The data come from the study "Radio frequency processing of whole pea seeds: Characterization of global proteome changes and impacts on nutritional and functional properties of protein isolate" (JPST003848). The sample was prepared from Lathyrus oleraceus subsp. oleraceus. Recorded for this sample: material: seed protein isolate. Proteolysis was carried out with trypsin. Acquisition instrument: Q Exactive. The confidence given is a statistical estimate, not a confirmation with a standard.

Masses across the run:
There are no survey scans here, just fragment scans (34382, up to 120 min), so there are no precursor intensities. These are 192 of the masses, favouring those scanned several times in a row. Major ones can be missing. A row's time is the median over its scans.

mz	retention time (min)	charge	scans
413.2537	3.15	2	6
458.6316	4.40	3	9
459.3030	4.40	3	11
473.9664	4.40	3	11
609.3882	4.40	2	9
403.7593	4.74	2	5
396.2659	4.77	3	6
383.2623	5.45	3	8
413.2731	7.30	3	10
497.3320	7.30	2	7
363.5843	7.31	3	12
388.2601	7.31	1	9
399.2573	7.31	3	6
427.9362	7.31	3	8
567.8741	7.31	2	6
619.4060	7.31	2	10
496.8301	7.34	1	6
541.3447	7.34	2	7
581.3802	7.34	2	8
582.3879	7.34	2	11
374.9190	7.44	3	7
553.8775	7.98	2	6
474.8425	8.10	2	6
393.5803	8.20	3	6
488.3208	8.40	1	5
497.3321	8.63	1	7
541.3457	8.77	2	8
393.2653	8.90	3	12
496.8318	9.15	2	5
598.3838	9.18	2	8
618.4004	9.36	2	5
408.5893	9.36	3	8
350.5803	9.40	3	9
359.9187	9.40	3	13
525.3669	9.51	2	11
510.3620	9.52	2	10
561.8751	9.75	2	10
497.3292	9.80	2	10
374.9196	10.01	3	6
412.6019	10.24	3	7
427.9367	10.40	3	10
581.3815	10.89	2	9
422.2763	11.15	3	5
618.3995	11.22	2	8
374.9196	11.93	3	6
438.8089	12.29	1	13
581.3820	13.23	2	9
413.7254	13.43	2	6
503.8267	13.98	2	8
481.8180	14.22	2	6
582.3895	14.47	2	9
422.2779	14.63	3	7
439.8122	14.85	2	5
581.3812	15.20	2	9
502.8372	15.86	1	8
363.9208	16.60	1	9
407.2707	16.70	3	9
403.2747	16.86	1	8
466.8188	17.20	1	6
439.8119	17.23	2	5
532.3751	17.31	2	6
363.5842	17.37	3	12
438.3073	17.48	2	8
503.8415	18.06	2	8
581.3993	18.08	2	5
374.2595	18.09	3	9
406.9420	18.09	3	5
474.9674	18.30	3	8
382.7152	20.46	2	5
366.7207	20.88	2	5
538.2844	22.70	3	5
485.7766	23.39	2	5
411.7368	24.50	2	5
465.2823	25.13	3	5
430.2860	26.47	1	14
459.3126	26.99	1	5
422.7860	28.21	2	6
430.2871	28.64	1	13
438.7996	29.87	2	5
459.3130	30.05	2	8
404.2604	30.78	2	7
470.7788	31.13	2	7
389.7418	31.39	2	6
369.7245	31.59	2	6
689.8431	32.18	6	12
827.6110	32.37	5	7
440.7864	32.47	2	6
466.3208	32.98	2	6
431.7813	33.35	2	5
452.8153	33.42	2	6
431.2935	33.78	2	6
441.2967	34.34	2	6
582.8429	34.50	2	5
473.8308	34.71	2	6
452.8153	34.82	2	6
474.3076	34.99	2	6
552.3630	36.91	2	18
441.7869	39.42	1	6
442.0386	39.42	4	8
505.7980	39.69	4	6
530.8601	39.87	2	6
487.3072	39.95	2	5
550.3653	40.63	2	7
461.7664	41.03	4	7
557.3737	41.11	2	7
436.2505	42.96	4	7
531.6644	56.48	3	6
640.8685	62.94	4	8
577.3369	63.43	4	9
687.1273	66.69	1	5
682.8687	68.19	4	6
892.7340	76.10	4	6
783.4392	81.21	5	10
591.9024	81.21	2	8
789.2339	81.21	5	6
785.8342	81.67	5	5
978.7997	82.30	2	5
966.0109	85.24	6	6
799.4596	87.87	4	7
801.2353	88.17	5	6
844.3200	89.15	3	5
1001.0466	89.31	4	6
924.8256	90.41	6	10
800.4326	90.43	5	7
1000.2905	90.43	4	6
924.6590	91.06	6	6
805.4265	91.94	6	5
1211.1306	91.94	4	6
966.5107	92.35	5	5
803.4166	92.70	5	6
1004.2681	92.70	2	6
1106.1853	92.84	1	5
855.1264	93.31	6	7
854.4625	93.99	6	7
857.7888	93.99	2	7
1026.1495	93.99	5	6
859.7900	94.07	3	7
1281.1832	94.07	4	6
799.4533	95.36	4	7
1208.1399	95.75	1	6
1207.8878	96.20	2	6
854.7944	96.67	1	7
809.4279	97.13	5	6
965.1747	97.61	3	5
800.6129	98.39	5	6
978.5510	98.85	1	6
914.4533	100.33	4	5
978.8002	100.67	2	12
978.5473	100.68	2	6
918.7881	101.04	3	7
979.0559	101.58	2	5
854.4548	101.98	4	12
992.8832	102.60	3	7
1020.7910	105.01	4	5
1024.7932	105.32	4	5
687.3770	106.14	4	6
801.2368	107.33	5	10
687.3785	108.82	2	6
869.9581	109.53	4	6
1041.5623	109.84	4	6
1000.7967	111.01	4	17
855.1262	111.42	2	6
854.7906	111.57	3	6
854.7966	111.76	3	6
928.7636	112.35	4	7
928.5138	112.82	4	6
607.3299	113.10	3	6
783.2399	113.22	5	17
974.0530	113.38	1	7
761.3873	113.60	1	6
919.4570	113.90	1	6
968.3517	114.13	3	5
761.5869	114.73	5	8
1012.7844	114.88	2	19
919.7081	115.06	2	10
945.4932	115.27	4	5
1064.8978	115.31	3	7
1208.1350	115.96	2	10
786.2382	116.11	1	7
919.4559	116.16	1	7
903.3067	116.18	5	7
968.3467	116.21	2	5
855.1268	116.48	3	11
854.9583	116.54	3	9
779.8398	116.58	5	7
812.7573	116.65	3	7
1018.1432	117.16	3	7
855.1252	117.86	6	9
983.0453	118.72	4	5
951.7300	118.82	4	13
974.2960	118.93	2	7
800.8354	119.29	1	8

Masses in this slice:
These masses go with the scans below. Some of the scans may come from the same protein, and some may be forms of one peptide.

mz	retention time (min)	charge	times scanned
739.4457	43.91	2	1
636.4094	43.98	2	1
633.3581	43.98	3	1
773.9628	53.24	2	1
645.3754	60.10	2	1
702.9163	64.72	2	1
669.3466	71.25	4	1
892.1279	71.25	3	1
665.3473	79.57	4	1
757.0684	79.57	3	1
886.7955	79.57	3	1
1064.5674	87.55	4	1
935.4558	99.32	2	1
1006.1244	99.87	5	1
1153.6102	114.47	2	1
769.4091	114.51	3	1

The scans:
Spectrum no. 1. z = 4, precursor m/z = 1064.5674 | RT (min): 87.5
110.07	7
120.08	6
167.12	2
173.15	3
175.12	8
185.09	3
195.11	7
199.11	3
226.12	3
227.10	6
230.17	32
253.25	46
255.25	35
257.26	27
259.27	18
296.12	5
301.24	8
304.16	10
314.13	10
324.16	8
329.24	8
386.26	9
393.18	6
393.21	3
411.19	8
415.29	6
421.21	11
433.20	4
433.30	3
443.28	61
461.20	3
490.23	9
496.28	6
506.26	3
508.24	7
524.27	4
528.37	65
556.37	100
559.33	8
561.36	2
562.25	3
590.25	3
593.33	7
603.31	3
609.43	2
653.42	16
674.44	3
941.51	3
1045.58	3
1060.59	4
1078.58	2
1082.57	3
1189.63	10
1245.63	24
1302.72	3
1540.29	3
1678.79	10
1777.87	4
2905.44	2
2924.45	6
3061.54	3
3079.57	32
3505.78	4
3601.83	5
Best match: [+229.1629]-VGGIPPPESLPSFEEIK[+229.1629]EIVGFNDYYK[+229.1629]EEER (99%)
Protein: Isocitrate lyase (KIW84_036285, A0A9D4Y472)
Peak labels: 556.37 [b4] | 528.37 [a4] | 443.28 [b3] | 3079.57 [y21] | 230.17 [intact tag] | 1245.63 [y7] | 653.42 [b5] | 421.21 [int(PPPE)] | 1678.79 [y11] | 314.13 [int(PES)] | 304.16 [y2] | 386.26 [b2] | 329.24 [b1] | 175.12 [y1] | 301.24 [a1] | 324.16 [int(PPE)] | 411.19 [int(PPES)] | 508.24 [int(PPPES)] | 195.11 [int(PP)] | 415.29 [a3] | 120.08 [imm(F)] | 227.10 [int(PE)] | 296.12 [int(PES-18)] | 1777.87 [y12] | 433.20 [y3] | 3505.78 [y25] | 524.27 [int(PPESL)] | 1540.29 [y21^2+] | 185.09 [int(PS)] | 590.25 [int(PSFEE)] | 562.25 [y4] | 1045.58 [b9-18] | 1082.57 [y6] | 461.20 [int(PSFE)] | 3061.54 [y21-18] | 199.11 [int(PE-28)] | 167.12 [int(PP-28)]

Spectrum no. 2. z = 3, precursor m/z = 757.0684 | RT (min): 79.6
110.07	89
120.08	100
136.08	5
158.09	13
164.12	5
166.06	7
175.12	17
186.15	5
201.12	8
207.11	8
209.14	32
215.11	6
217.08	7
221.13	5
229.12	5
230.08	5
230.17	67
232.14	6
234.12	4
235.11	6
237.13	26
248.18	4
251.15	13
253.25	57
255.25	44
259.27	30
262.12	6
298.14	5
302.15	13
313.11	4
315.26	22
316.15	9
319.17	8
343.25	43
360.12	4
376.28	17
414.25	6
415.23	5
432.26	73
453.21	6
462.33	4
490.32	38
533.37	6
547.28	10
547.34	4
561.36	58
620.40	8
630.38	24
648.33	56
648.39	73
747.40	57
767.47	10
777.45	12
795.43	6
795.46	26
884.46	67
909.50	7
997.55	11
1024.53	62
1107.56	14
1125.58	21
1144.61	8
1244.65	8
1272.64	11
Best match: [+229.1629]-IFASFNDTFIHVTDLSGR (99%)
Protein: 40S ribosomal protein S14 (KIW84_015069, A0A9D5H085)
Peak labels: 120.08 [imm(F)] | 110.07 [imm(H)] | 432.26 [y4] | 648.39 [b4] | 884.46 [y8] | 230.17 [intact tag] | 1024.53 [b7] | 561.36 [b3] | 747.40 [y7] | 648.33 [y6] | 343.25 [b1] | 490.32 [b2] | 209.14 [int(HV-28)] | 237.13 [int(HV)] | 795.46 [b5] | 630.38 [b4-18] | 315.26 [a1] | 1125.58 [b8] | 175.12 [y1] | 1107.56 [b8-18] | 251.15 [int(IH)] | 302.15 [y3-17] | 158.09 [y1-17] | 777.45 [b5-18] | 997.55 [y9] | 1272.64 [b9] | 547.28 [y5] | 767.47 [a5] | 316.15 [int(VTD)] | 1244.65 [a9] | 1144.61 [y10] | 201.12 [int(VT)] | 319.17 [y3] | 620.40 [a4] | 207.11 [int(SF-28)] | 909.50 [b6] | 217.08 [int(DT)] | 533.37 [a3] | 453.21 [int(HVTD)] | 262.12 [int(FN)] | 414.25 [y4-18] | 235.11 [int(SF)] | 215.11 [y2-17] | 232.14 [y2] | 298.14 [int(VTD-18)] | 230.08 [int(ND)] | 415.23 [y4-17] | 229.12 [int(DL)] | 234.12 [int(FN-28)] | 462.33 [a2]

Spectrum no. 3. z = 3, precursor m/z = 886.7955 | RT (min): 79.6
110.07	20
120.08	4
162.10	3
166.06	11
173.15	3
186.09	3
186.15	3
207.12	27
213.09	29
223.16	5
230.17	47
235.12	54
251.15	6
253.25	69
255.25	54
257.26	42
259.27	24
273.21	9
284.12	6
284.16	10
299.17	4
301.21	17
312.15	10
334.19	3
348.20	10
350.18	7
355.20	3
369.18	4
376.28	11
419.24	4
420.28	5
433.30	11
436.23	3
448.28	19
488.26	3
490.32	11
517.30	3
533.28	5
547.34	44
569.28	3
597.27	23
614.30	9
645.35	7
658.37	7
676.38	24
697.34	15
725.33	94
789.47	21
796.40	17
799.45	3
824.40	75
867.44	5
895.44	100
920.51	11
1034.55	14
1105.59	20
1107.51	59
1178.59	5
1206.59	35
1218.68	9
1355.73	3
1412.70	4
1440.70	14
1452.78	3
Best match: [+229.1629]-AFC[+45.9877]QVAPDVPHLANMLEGGGK[+229.1629] (90%)
Protein: Isocitrate lyase (KIW84_036285, A0A9D4Y472)
Peak labels: 895.44 [b6] | 725.33 [b4] | 824.40 [b5] | 1107.51 [b8] | 235.12 [int(PH)] | 230.17 [intact tag] | 547.34 [y4] | 1206.59 [b9] | 213.09 [int(PD)] | 207.12 [int(PH-28)] | 676.38 [y5] | 597.27 [b3] | 789.47 [y6] | 1105.59 [y9] | 110.07 [imm(H)] | 448.28 [b2] | 301.21 [b1] | 796.40 [a5] | 697.34 [a4] | 1034.55 [y8] | 1440.70 [b11] | 490.32 [y3] | 376.28 [y1] | 920.51 [y7] | 433.30 [y2] | 348.20 [int(PHL)] | 312.15 [int(PDV)] | 1218.68 [y10] | 273.21 [a1] | 658.37 [y5-18] | 284.12 [int(APD)] | 251.15 [int(HL)] | 420.28 [a2] | 223.16 [int(HL-28)] | 867.44 [a6] | 1178.59 [a9] | 533.28 [int(PHLAN)] | 120.08 [imm(F)] | 299.17 [int(QVA)] | 1412.70 [a11] | 419.24 [int(PHLA)] | 569.28 [a3] | 1355.73 [y11] | 436.23 [int(HLAN)] | 1452.78 [y12] | 334.19 [int(VPH)] | 186.09 [int(AN)]

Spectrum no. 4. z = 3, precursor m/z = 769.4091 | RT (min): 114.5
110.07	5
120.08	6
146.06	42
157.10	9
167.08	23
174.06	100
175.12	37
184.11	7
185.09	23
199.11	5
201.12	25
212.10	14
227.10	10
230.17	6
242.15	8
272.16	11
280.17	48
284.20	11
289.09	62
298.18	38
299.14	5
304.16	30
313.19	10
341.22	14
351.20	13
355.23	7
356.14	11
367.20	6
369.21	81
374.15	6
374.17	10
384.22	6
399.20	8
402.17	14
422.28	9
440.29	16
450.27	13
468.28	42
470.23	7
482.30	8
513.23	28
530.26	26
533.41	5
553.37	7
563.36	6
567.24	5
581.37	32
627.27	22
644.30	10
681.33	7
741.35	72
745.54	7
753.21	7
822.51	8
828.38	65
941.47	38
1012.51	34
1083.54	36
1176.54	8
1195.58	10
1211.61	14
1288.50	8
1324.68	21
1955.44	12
Best match: [+42.0106]-MDLPSLAVILQAALSPNPEER (99%)
Protein: Secondary alcohol dehydrogenase (SADH2) (KIW84_035731, A0A9D5B2S5)
Peak labels: 174.06 [b1] | 369.21 [int(PSLA)] | 741.35 [y6] | 828.38 [y7] | 289.09 [b2] | 280.17 [int(LPS-18)] | 146.06 [a1] | 468.28 [int(PSLAV)] | 298.18 [int(LPS)] | 941.47 [y8] | 175.12 [y1] | 1083.54 [y10] | 1012.51 [y9] | 581.37 [int(PSLAVI)] | 304.16 [y2] | 513.23 [y4-17] | 530.26 [y4] | 201.12 [int(SL)] | 167.08 [int(PS-18)] | 185.09 [int(PS)] | 627.27 [y5-17] | 1324.68 [y12] | 402.17 [b3] | 212.10 [int(PN)] | 1211.61 [y11] | 356.14 [int(PEE)] | 272.16 [int(SLA)] | 284.20 [int(LAV)] | 374.17 [a3] | 227.10 [int(PE)] | 644.30 [y5] | 313.19 [int(LQA)] | 157.10 [int(PS-28)] | 242.15 [int(LQ)] | 355.23 [int(ILQ)] | 681.33 [b6-18] | 184.11 [int(PN-28)] | 384.22 [int(LQAA)] | 567.24 [int(PNPEE)] | 299.14 [int(SPN)] | 199.11 [int(PE-28)]

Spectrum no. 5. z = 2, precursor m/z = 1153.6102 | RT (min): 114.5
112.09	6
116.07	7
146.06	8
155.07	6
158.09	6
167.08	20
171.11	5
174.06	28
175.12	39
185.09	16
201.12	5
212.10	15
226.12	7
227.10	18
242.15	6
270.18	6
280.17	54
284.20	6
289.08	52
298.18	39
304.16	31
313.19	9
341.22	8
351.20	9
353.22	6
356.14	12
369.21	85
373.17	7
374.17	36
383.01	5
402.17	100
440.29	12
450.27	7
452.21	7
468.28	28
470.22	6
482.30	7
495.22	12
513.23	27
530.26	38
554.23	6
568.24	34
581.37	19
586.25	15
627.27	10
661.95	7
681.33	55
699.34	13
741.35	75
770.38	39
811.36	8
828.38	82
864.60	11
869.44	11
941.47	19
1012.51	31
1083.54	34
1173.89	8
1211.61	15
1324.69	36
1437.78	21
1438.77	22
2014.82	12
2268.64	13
The same neutral mass as scan 4, at another charge and at about the same time. Shared peaks include scan 4's y4, y6, y7, y8, y9, y10, y11 and y12.
Best match: [+42.0106]-MDLPSLAVILQAALSPNPEER (99%)
Protein: Secondary alcohol dehydrogenase (SADH2) (KIW84_035731, A0A9D5B2S5)
Peak labels: 402.17 [b3] | 369.21 [int(PSLA)] | 828.38 [y7] | 741.35 [y6] | 681.33 [b6-18] | 280.17 [int(LPS-18)] | 289.08 [b2] | 770.38 [b7] | 175.12 [y1] | 298.18 [int(LPS)] | 530.26 [y4] | 1324.69 [y12] | 374.17 [a3] | 1083.54 [y10] | 568.24 [b5-18] | 1012.51 [y9] | 304.16 [y2] | 468.28 [int(PSLAV)] | 174.06 [b1] | 513.23 [y4-17] | 1438.77 [y13 isotope] | 1437.78 [y13] | 167.08 [int(PS-18)] | 581.37 [int(PSLAVI)] | 941.47 [y8] | 227.10 [int(PE)] | 185.09 [int(PS)] | 586.25 [b5] | 212.10 [int(PN)] | 1211.61 [y11] | 699.34 [b6] | 356.14 [int(PEE)] | 869.44 [b8] | 627.27 [y5-17] | 313.19 [int(LQA)] | 811.36 [y7-17] | 146.06 [a1] | 242.15 [int(LQ)] | 158.09 [y1-17] | 112.09 [imm(R-17)] | 284.20 [int(LAV)] | 171.11 [int(AV)] | 201.12 [int(SL)]

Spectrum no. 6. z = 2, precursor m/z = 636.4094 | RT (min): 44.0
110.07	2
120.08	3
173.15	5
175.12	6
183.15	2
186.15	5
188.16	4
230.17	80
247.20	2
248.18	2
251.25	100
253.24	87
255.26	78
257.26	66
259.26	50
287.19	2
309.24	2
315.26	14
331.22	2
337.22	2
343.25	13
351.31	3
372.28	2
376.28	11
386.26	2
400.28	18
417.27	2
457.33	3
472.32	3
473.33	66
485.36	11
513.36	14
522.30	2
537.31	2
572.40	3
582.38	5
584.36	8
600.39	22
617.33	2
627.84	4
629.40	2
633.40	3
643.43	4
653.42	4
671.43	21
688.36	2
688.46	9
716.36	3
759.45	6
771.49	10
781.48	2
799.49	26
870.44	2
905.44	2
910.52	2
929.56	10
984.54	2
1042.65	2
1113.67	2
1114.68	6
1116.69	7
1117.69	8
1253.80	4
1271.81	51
Best match: [+229.1629]-LGLSAQPK[+229.1629] (99%)
Protein: Peptidase A1 domain-containing protein (KIW84_056155, A0A9D5AGK5)
Peak labels: 230.17 [intact tag] | 473.33 [y2] | 1271.81 [parent] | 799.49 [b6] | 600.39 [b4] | 671.43 [b5] | 400.28 [b2] | 315.26 [a1] | 513.36 [b3] | 343.25 [b1] | 485.36 [a3] | 376.28 [y1] | 771.49 [a6] | 929.56 [y7] | 584.36 [y3-17] | 759.45 [y5] | 582.38 [b4-18] | 643.43 [a5] | 653.42 [b5-18] | 572.40 [a4] | 781.48 [b6-18] | 372.28 [a2]

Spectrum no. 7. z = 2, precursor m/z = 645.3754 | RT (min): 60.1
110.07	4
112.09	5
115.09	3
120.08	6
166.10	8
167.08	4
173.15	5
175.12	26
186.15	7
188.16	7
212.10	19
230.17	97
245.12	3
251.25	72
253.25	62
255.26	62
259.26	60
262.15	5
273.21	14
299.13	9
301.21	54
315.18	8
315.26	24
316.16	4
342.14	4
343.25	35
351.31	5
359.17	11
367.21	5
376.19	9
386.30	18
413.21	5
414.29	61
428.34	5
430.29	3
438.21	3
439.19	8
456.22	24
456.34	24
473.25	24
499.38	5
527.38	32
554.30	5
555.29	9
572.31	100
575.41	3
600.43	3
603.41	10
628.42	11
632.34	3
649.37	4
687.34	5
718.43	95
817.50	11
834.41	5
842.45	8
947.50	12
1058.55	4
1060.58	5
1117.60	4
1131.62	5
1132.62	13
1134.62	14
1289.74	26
Best match: [+229.1629]-LLFDVPNSR (99%)
Protein: Peptidase A1 domain-containing protein (KIW84_056155, A0A9D5AGK5)
Peak labels: 572.31 [y5] | 230.17 [intact tag] | 718.43 [b4] | 343.25 [b1] | 1289.74 [parent] | 175.12 [y1] | 315.26 [a1] | 456.22 [y4-17] | 473.25 [y4] | 456.34 [b2] | 947.50 [y8] | 817.50 [b5] | 359.17 [y3-17] | 603.41 [b3] | 299.13 [int(PNS)] | 376.19 [int(LFD)] | 555.29 [y5-17] | 120.08 [imm(F)] | 262.15 [y2] | 554.30 [y5-18] | 112.09 [imm(R-17)] | 687.34 [y6] | 428.34 [a2] | 834.41 [y7] | 245.12 [y2-17] | 575.41 [a3]

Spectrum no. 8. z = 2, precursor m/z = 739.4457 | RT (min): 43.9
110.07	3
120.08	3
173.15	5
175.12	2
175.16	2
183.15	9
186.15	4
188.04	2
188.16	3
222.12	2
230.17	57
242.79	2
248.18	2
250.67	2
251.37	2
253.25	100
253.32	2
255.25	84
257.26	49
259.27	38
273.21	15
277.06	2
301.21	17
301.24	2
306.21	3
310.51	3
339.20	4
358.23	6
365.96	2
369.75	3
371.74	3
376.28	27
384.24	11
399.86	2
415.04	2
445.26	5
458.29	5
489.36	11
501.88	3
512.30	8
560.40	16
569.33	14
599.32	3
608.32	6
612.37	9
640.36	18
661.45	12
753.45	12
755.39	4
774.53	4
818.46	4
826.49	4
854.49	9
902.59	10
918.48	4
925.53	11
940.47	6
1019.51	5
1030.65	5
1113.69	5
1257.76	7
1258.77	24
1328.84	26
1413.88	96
Best match: [+229.1629]-AM[+15.9949]QGALTAIK[+229.1629] (90%)
Protein: Isocitrate lyase (KIW84_036285, A0A9D4Y472)
Peak labels: 230.17 [intact tag] | 376.28 [y1] | 640.36 [b5-64] | 301.21 [b1] | 560.40 [y3] | 273.21 [a1] | 569.33 [b4-64] | 753.45 [b6-64] | 661.45 [y4] | 925.53 [b8-64] | 489.36 [y2] | 384.24 [b2-64] | 902.59 [y7] | 854.49 [b7-64] | 512.30 [b3-64] | 1113.69 [y9-64] | 1030.65 [y8] | 774.53 [y5]

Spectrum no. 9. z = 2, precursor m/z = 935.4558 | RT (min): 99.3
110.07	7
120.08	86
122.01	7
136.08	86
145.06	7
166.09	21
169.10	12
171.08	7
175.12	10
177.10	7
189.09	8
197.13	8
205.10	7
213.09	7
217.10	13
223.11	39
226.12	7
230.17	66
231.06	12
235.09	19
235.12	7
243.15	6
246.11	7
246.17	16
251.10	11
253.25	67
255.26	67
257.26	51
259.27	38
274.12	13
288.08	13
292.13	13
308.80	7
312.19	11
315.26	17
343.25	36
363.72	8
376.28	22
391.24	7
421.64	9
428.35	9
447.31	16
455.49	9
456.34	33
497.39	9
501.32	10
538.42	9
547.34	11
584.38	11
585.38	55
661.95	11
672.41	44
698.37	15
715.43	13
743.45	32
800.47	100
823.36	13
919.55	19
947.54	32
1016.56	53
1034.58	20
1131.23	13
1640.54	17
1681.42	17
Best match: [+229.1629]-LIESAGFSYC[+45.9877]ITSGF (90%)
Protein: Isocitrate lyase (KIW84_036285, A0A9D4Y472)
Peak labels: 800.47 [b6] | 120.08 [imm(F)] | 136.08 [imm(Y)] | 230.17 [intact tag] | 585.38 [b3] | 1016.56 [b8-18] | 672.41 [b4] | 223.11 [y2] | 343.25 [b1] | 456.34 [b2] | 947.54 [b7] | 743.45 [b5] | 166.09 [y1] | 1034.58 [b8] | 919.55 [a7] | 315.26 [a1] | 292.13 [y3-18] | 251.10 [int(SY)] | 428.35 [a2] | 189.09 [int(TS)] | 205.10 [y2-18] | 145.06 [int(SG)] | 171.08 [int(TS-18)] | 246.11 [int(TSG)]

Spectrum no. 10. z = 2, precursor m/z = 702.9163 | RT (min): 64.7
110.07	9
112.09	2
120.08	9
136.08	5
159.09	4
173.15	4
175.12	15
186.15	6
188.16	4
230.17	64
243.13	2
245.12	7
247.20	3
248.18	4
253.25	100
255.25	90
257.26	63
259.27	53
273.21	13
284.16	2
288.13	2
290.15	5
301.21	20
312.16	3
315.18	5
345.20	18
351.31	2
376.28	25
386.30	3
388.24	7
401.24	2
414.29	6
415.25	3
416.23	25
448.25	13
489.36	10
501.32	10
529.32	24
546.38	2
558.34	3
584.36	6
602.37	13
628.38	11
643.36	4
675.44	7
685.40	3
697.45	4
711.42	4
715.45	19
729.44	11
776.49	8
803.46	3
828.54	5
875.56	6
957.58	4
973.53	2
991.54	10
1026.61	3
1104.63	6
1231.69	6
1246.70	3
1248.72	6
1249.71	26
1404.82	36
Best match: [+229.1629]-AISTILESVSR (99%)
Protein: Secondary alcohol dehydrogenase (SADH2) (KIW84_035731, A0A9D5B2S5)
Peak labels: 230.17 [intact tag] | 1404.82 [parent] | 301.21 [b1] | 715.45 [b5] | 175.12 [y1] | 602.37 [b4] | 273.21 [a1] | 448.25 [y4] | 501.32 [b3] | 991.54 [y9] | 245.12 [y2-17] | 414.29 [b2] | 1104.63 [y10] | 584.36 [b4-18] | 828.54 [b6] | 697.45 [b5-18] | 957.58 [b7] | 386.30 [a2] | 1026.61 [b8-18] | 803.46 [y7] | 112.09 [imm(R-17)] | 973.53 [y9-18]

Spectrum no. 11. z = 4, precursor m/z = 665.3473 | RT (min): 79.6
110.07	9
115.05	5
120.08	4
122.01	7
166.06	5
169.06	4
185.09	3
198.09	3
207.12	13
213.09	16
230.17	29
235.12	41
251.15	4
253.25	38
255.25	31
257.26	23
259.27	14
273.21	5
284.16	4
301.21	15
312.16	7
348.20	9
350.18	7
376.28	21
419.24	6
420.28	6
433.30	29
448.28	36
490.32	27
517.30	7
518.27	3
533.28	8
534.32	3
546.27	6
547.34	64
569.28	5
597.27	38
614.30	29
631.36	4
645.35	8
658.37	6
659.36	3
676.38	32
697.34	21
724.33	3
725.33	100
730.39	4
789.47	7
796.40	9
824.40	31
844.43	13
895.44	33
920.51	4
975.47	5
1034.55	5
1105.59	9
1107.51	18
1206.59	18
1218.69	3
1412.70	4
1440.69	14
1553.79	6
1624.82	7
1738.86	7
The same neutral mass as scan 3, at another charge and at about the same time. Shared peaks include that scan's y2, y3, y4, y5, y6, y7, y8 and y9.
Best match: [+229.1629]-AFC[+45.9877]QVAPDVPHLANMLEGGGK[+229.1629] (90%)
Protein: Isocitrate lyase (KIW84_036285, A0A9D4Y472)
Peak labels: 725.33 [b4] | 547.34 [y4] | 235.12 [int(PH)] | 597.27 [b3] | 448.28 [b2] | 895.44 [b6] | 676.38 [y5] | 824.40 [b5] | 230.17 [intact tag] | 433.30 [y2] | 490.32 [y3] | 697.34 [a4] | 376.28 [y1] | 1206.59 [b9] | 1107.51 [b8] | 213.09 [int(PD)] | 301.21 [b1] | 1440.69 [b11] | 207.12 [int(PH-28)] | 796.40 [a5] | 1105.59 [y9] | 110.07 [imm(H)] | 348.20 [int(PHL)] | 533.28 [int(PHLAN)] | 645.35 [y17^3+] | 312.16 [int(PDV)] | 789.47 [y6] | 1624.82 [b13] | 1738.86 [b14] | 1553.79 [b12] | 658.37 [y5-18] | 546.27 [int(PDVPH)] | 419.24 [int(PHLA)] | 420.28 [a2] | 569.28 [a3] | 115.05 [int(GG)] | 1034.55 [y8] | 273.21 [a1] | 120.08 [imm(F)] | 251.15 [int(HL)] | 920.51 [y7] | 1412.70 [a11] | 185.09 [int(PD-28)] | 659.36 [y5-17]

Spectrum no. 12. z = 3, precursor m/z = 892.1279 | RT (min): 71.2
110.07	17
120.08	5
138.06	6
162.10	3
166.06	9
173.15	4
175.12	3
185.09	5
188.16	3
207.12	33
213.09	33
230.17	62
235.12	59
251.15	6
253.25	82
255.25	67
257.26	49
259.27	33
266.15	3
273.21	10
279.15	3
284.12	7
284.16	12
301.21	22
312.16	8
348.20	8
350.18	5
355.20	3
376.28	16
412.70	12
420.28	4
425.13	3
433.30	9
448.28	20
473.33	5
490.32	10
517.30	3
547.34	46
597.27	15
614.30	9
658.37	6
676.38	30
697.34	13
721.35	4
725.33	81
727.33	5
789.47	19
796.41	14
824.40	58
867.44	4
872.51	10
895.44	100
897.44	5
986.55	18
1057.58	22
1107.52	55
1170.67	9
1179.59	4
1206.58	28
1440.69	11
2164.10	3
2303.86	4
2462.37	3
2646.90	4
Against scan 3, the neutral mass is about 16.00 Da heavier. The peaks in common include scan 3's b9, b11, y1, y2, y3, y4, y5 and y6.
Best match: [+229.1629]-AFC[+45.9877]QVAPDVPHLANM[+15.9949]LEGGGK[+229.1629] (90%)
Protein: Isocitrate lyase (KIW84_036285, A0A9D4Y472)
Peak labels: 895.44 [b6] | 725.33 [b4] | 230.17 [intact tag] | 235.12 [int(PH)] | 824.40 [b5] | 1107.52 [b8] | 547.34 [y4] | 207.12 [int(PH-28)] | 213.09 [int(PD)] | 676.38 [y5] | 1206.58 [b9] | 301.21 [b1] | 1057.58 [y9-64] | 448.28 [b2] | 789.47 [y6] | 986.55 [y8-64] | 110.07 [imm(H)] | 376.28 [y1] | 597.27 [b3] | 796.41 [a5] | 697.34 [a4] | 1440.69 [b11] | 490.32 [y3] | 872.51 [y7-64] | 273.21 [a1] | 1170.67 [y10-64] | 433.30 [y2] | 312.16 [int(PDV)] | 348.20 [int(PHL)] | 284.12 [int(APD)] | 658.37 [y5-18] | 251.15 [int(HL)] | 120.08 [imm(F)] | 185.09 [int(PD-28)] | 867.44 [a6] | 420.28 [a2] | 425.13 [int(FC[+45.9877]Q)]

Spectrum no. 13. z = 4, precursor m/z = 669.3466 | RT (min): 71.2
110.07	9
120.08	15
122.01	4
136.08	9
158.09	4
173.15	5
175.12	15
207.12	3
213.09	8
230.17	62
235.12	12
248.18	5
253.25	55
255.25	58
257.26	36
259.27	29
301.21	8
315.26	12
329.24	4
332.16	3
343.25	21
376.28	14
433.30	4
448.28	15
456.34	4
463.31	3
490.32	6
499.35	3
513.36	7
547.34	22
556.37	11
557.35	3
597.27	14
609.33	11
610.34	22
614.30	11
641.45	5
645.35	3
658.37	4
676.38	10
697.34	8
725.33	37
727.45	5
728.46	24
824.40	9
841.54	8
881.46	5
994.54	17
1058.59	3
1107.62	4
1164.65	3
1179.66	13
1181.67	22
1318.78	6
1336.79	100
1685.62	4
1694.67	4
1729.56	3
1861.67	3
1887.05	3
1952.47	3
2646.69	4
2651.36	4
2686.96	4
Same neutral mass as scan 12, at another charge and at about the same time. Shared peaks include that scan's b3, b4, b5, y1, y2, y3, y4 and y5.
Best match: [+229.1629]-AFC[+45.9877]QVAPDVPHLANM[+15.9949]LEGGGK[+229.1629] (90%)
Protein: Isocitrate lyase (KIW84_036285, A0A9D4Y472)
Peak labels: 230.17 [intact tag] | 725.33 [b4] | 547.34 [y4] | 120.08 [imm(F)] | 448.28 [b2] | 376.28 [y1] | 597.27 [b3] | 676.38 [y5] | 824.40 [b5] | 110.07 [imm(H)] | 697.34 [a4] | 301.21 [b1] | 490.32 [y3] | 881.46 [y15-18^2+] | 433.30 [y2] | 658.37 [y5-18]

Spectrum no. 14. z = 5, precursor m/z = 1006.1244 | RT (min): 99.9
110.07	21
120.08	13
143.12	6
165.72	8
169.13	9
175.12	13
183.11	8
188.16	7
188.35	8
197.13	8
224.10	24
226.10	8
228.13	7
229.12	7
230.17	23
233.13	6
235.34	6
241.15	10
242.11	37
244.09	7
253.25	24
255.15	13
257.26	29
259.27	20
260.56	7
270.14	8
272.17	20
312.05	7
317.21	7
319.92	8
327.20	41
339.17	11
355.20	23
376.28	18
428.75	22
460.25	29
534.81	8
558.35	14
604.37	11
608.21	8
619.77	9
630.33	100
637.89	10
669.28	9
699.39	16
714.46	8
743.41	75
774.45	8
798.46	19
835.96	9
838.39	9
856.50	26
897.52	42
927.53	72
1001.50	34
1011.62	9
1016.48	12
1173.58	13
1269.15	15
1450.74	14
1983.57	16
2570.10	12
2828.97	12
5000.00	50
Best match: no peptide assigned

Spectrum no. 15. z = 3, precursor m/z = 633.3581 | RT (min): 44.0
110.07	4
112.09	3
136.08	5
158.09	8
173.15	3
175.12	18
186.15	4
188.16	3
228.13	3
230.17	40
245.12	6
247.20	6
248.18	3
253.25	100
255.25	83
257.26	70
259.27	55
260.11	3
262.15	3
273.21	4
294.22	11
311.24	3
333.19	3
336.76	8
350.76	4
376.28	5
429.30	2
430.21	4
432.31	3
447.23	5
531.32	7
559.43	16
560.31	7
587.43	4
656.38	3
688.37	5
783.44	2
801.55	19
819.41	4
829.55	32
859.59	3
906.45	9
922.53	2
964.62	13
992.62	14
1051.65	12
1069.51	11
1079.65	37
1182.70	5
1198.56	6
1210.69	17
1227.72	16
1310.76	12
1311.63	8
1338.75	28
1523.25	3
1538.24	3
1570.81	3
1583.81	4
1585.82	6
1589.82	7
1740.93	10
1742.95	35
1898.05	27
Best match: [+229.1629]-K[+229.1629]IEYSMQLNASR (99%)
Protein: V-type proton ATPase subunit E1 (KIW84_025396, A0A9D5B8X4)
Peak labels: 230.17 [intact tag] | 1079.65 [b5] | 829.55 [b3] | 1338.75 [b7] | 1898.05 [parent] | 801.55 [a3] | 175.12 [y1] | 1210.69 [b6] | 559.43 [a1] | 992.62 [b4] | 964.62 [a4] | 1051.65 [a5] | 1310.76 [a7] | 294.22 [b1^2+] | 1069.51 [y9] | 906.45 [y8] | 1311.63 [y11] | 158.09 [y1-17] | 560.31 [y5] | 531.32 [b5-18^2+] | 245.12 [y2-17] | 1198.56 [y10] | 1182.70 [a6] | 447.23 [y4] | 688.37 [y6] | 136.08 [imm(Y)] | 350.76 [b2^2+] | 587.43 [b1] | 430.21 [y4-17] | 819.41 [y7] | 262.15 [y2] | 112.09 [imm(R-17)] | 333.19 [y3] | 783.44 [b9^2+]

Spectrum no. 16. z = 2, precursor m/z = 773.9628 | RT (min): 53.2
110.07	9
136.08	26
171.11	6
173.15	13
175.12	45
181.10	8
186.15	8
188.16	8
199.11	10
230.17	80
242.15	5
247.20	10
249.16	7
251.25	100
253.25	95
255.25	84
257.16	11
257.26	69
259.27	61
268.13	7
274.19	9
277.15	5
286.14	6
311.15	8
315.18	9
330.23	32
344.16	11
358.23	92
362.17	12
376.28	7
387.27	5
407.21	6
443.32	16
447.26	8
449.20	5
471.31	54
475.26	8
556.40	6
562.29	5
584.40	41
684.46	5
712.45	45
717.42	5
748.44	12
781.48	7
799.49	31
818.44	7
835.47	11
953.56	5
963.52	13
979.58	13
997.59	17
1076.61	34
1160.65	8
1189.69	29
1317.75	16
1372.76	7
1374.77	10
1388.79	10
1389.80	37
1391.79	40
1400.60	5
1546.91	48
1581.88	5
Best match: [+229.1629]-QIIQSPTYIVR (99%)
Protein: Peptidase A1 domain-containing protein (KIW84_056155, A0A9D5AGK5)
Peak labels: 358.23 [b1] | 230.17 [intact tag] | 471.31 [b2] | 1546.91 [parent] | 712.45 [b4] | 175.12 [y1] | 584.40 [b3] | 1076.61 [y9] | 330.23 [a1] | 799.49 [b5] | 1189.69 [y10] | 136.08 [imm(Y)] | 997.59 [b7] | 443.32 [a2] | 963.52 [y8] | 979.58 [b7-18] | 748.44 [y6] | 362.17 [int(PTY)] | 344.16 [int(PTY-18)] | 835.47 [y7] | 257.16 [y2-17] | 274.19 [y2] | 1160.65 [b8] | 475.26 [int(PTYI)] | 268.13 [int(SPT-18)] | 781.48 [b5-18] | 818.44 [y7-17] | 286.14 [int(SPT)] | 556.40 [a3] | 387.27 [y3] | 684.46 [a4] | 449.20 [int(SPTY)]

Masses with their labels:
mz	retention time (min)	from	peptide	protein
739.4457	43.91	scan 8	[+229.1629]-AM[+15.9949]QGALTAIK[+229.1629]	Isocitrate lyase (A0A9D4Y472)
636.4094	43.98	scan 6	[+229.1629]-LGLSAQPK[+229.1629]	Peptidase A1 domain-containing protein (A0A9D5AGK5)
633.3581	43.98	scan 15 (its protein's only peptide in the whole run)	[+229.1629]-K[+229.1629]IEYSMQLNASR	V-type proton ATPase subunit E1 (A0A9D5B8X4) (rests on one peptide)
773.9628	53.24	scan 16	[+229.1629]-QIIQSPTYIVR	Peptidase A1 domain-containing protein (A0A9D5AGK5)
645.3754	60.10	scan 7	[+229.1629]-LLFDVPNSR	Peptidase A1 domain-containing protein (A0A9D5AGK5)
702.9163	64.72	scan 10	[+229.1629]-AISTILESVSR	Secondary alcohol dehydrogenase (SADH2) (A0A9D5B2S5)
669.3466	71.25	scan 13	[+229.1629]-AFC[+45.9877]QVAPDVPHLANM[+15.9949]LEGGGK[+229.1629]	Isocitrate lyase (A0A9D4Y472)
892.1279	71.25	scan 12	[+229.1629]-AFC[+45.9877]QVAPDVPHLANM[+15.9949]LEGGGK[+229.1629]	Isocitrate lyase (A0A9D4Y472)
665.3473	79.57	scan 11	[+229.1629]-AFC[+45.9877]QVAPDVPHLANMLEGGGK[+229.1629]	Isocitrate lyase (A0A9D4Y472)
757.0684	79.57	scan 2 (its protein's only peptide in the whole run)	[+229.1629]-IFASFNDTFIHVTDLSGR	40S ribosomal protein S14 (A0A9D5H085) (rests on one peptide)
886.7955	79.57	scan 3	[+229.1629]-AFC[+45.9877]QVAPDVPHLANMLEGGGK[+229.1629]	Isocitrate lyase (A0A9D4Y472)
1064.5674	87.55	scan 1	[+229.1629]-VGGIPPPESLPSFEEIK[+229.1629]EIVGFNDYYK[+229.1629]EEER	Isocitrate lyase (A0A9D4Y472)
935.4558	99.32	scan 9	[+229.1629]-LIESAGFSYC[+45.9877]ITSGF	Isocitrate lyase (A0A9D4Y472)
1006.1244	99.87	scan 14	unknown	-
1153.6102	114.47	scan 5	[+42.0106]-MDLPSLAVILQAALSPNPEER	Secondary alcohol dehydrogenase (SADH2) (A0A9D5B2S5)
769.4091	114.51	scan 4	[+42.0106]-MDLPSLAVILQAALSPNPEER	Secondary alcohol dehydrogenase (SADH2) (A0A9D5B2S5)

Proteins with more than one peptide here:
- Scans 1, 3, 8, 9, 11, 12 and 13: 4 peptides of Isocitrate lyase (KIW84_036285, A0A9D4Y472). These scans cover residues 40-54, 206-226 and 256-296 of its 305 residues.
- Scans 4, 5 and 10: 2 peptides of Secondary alcohol dehydrogenase (SADH2) (KIW84_035731, A0A9D5B2S5). These scans cover residues 1-21 and 618-628 of its 1034 residues.
- Scans 6, 7 and 16: 3 peptides of Peptidase A1 domain-containing protein (KIW84_056155, A0A9D5AGK5). These scans cover residues 88-98, 253-260 and 414-422 of its 431 residues.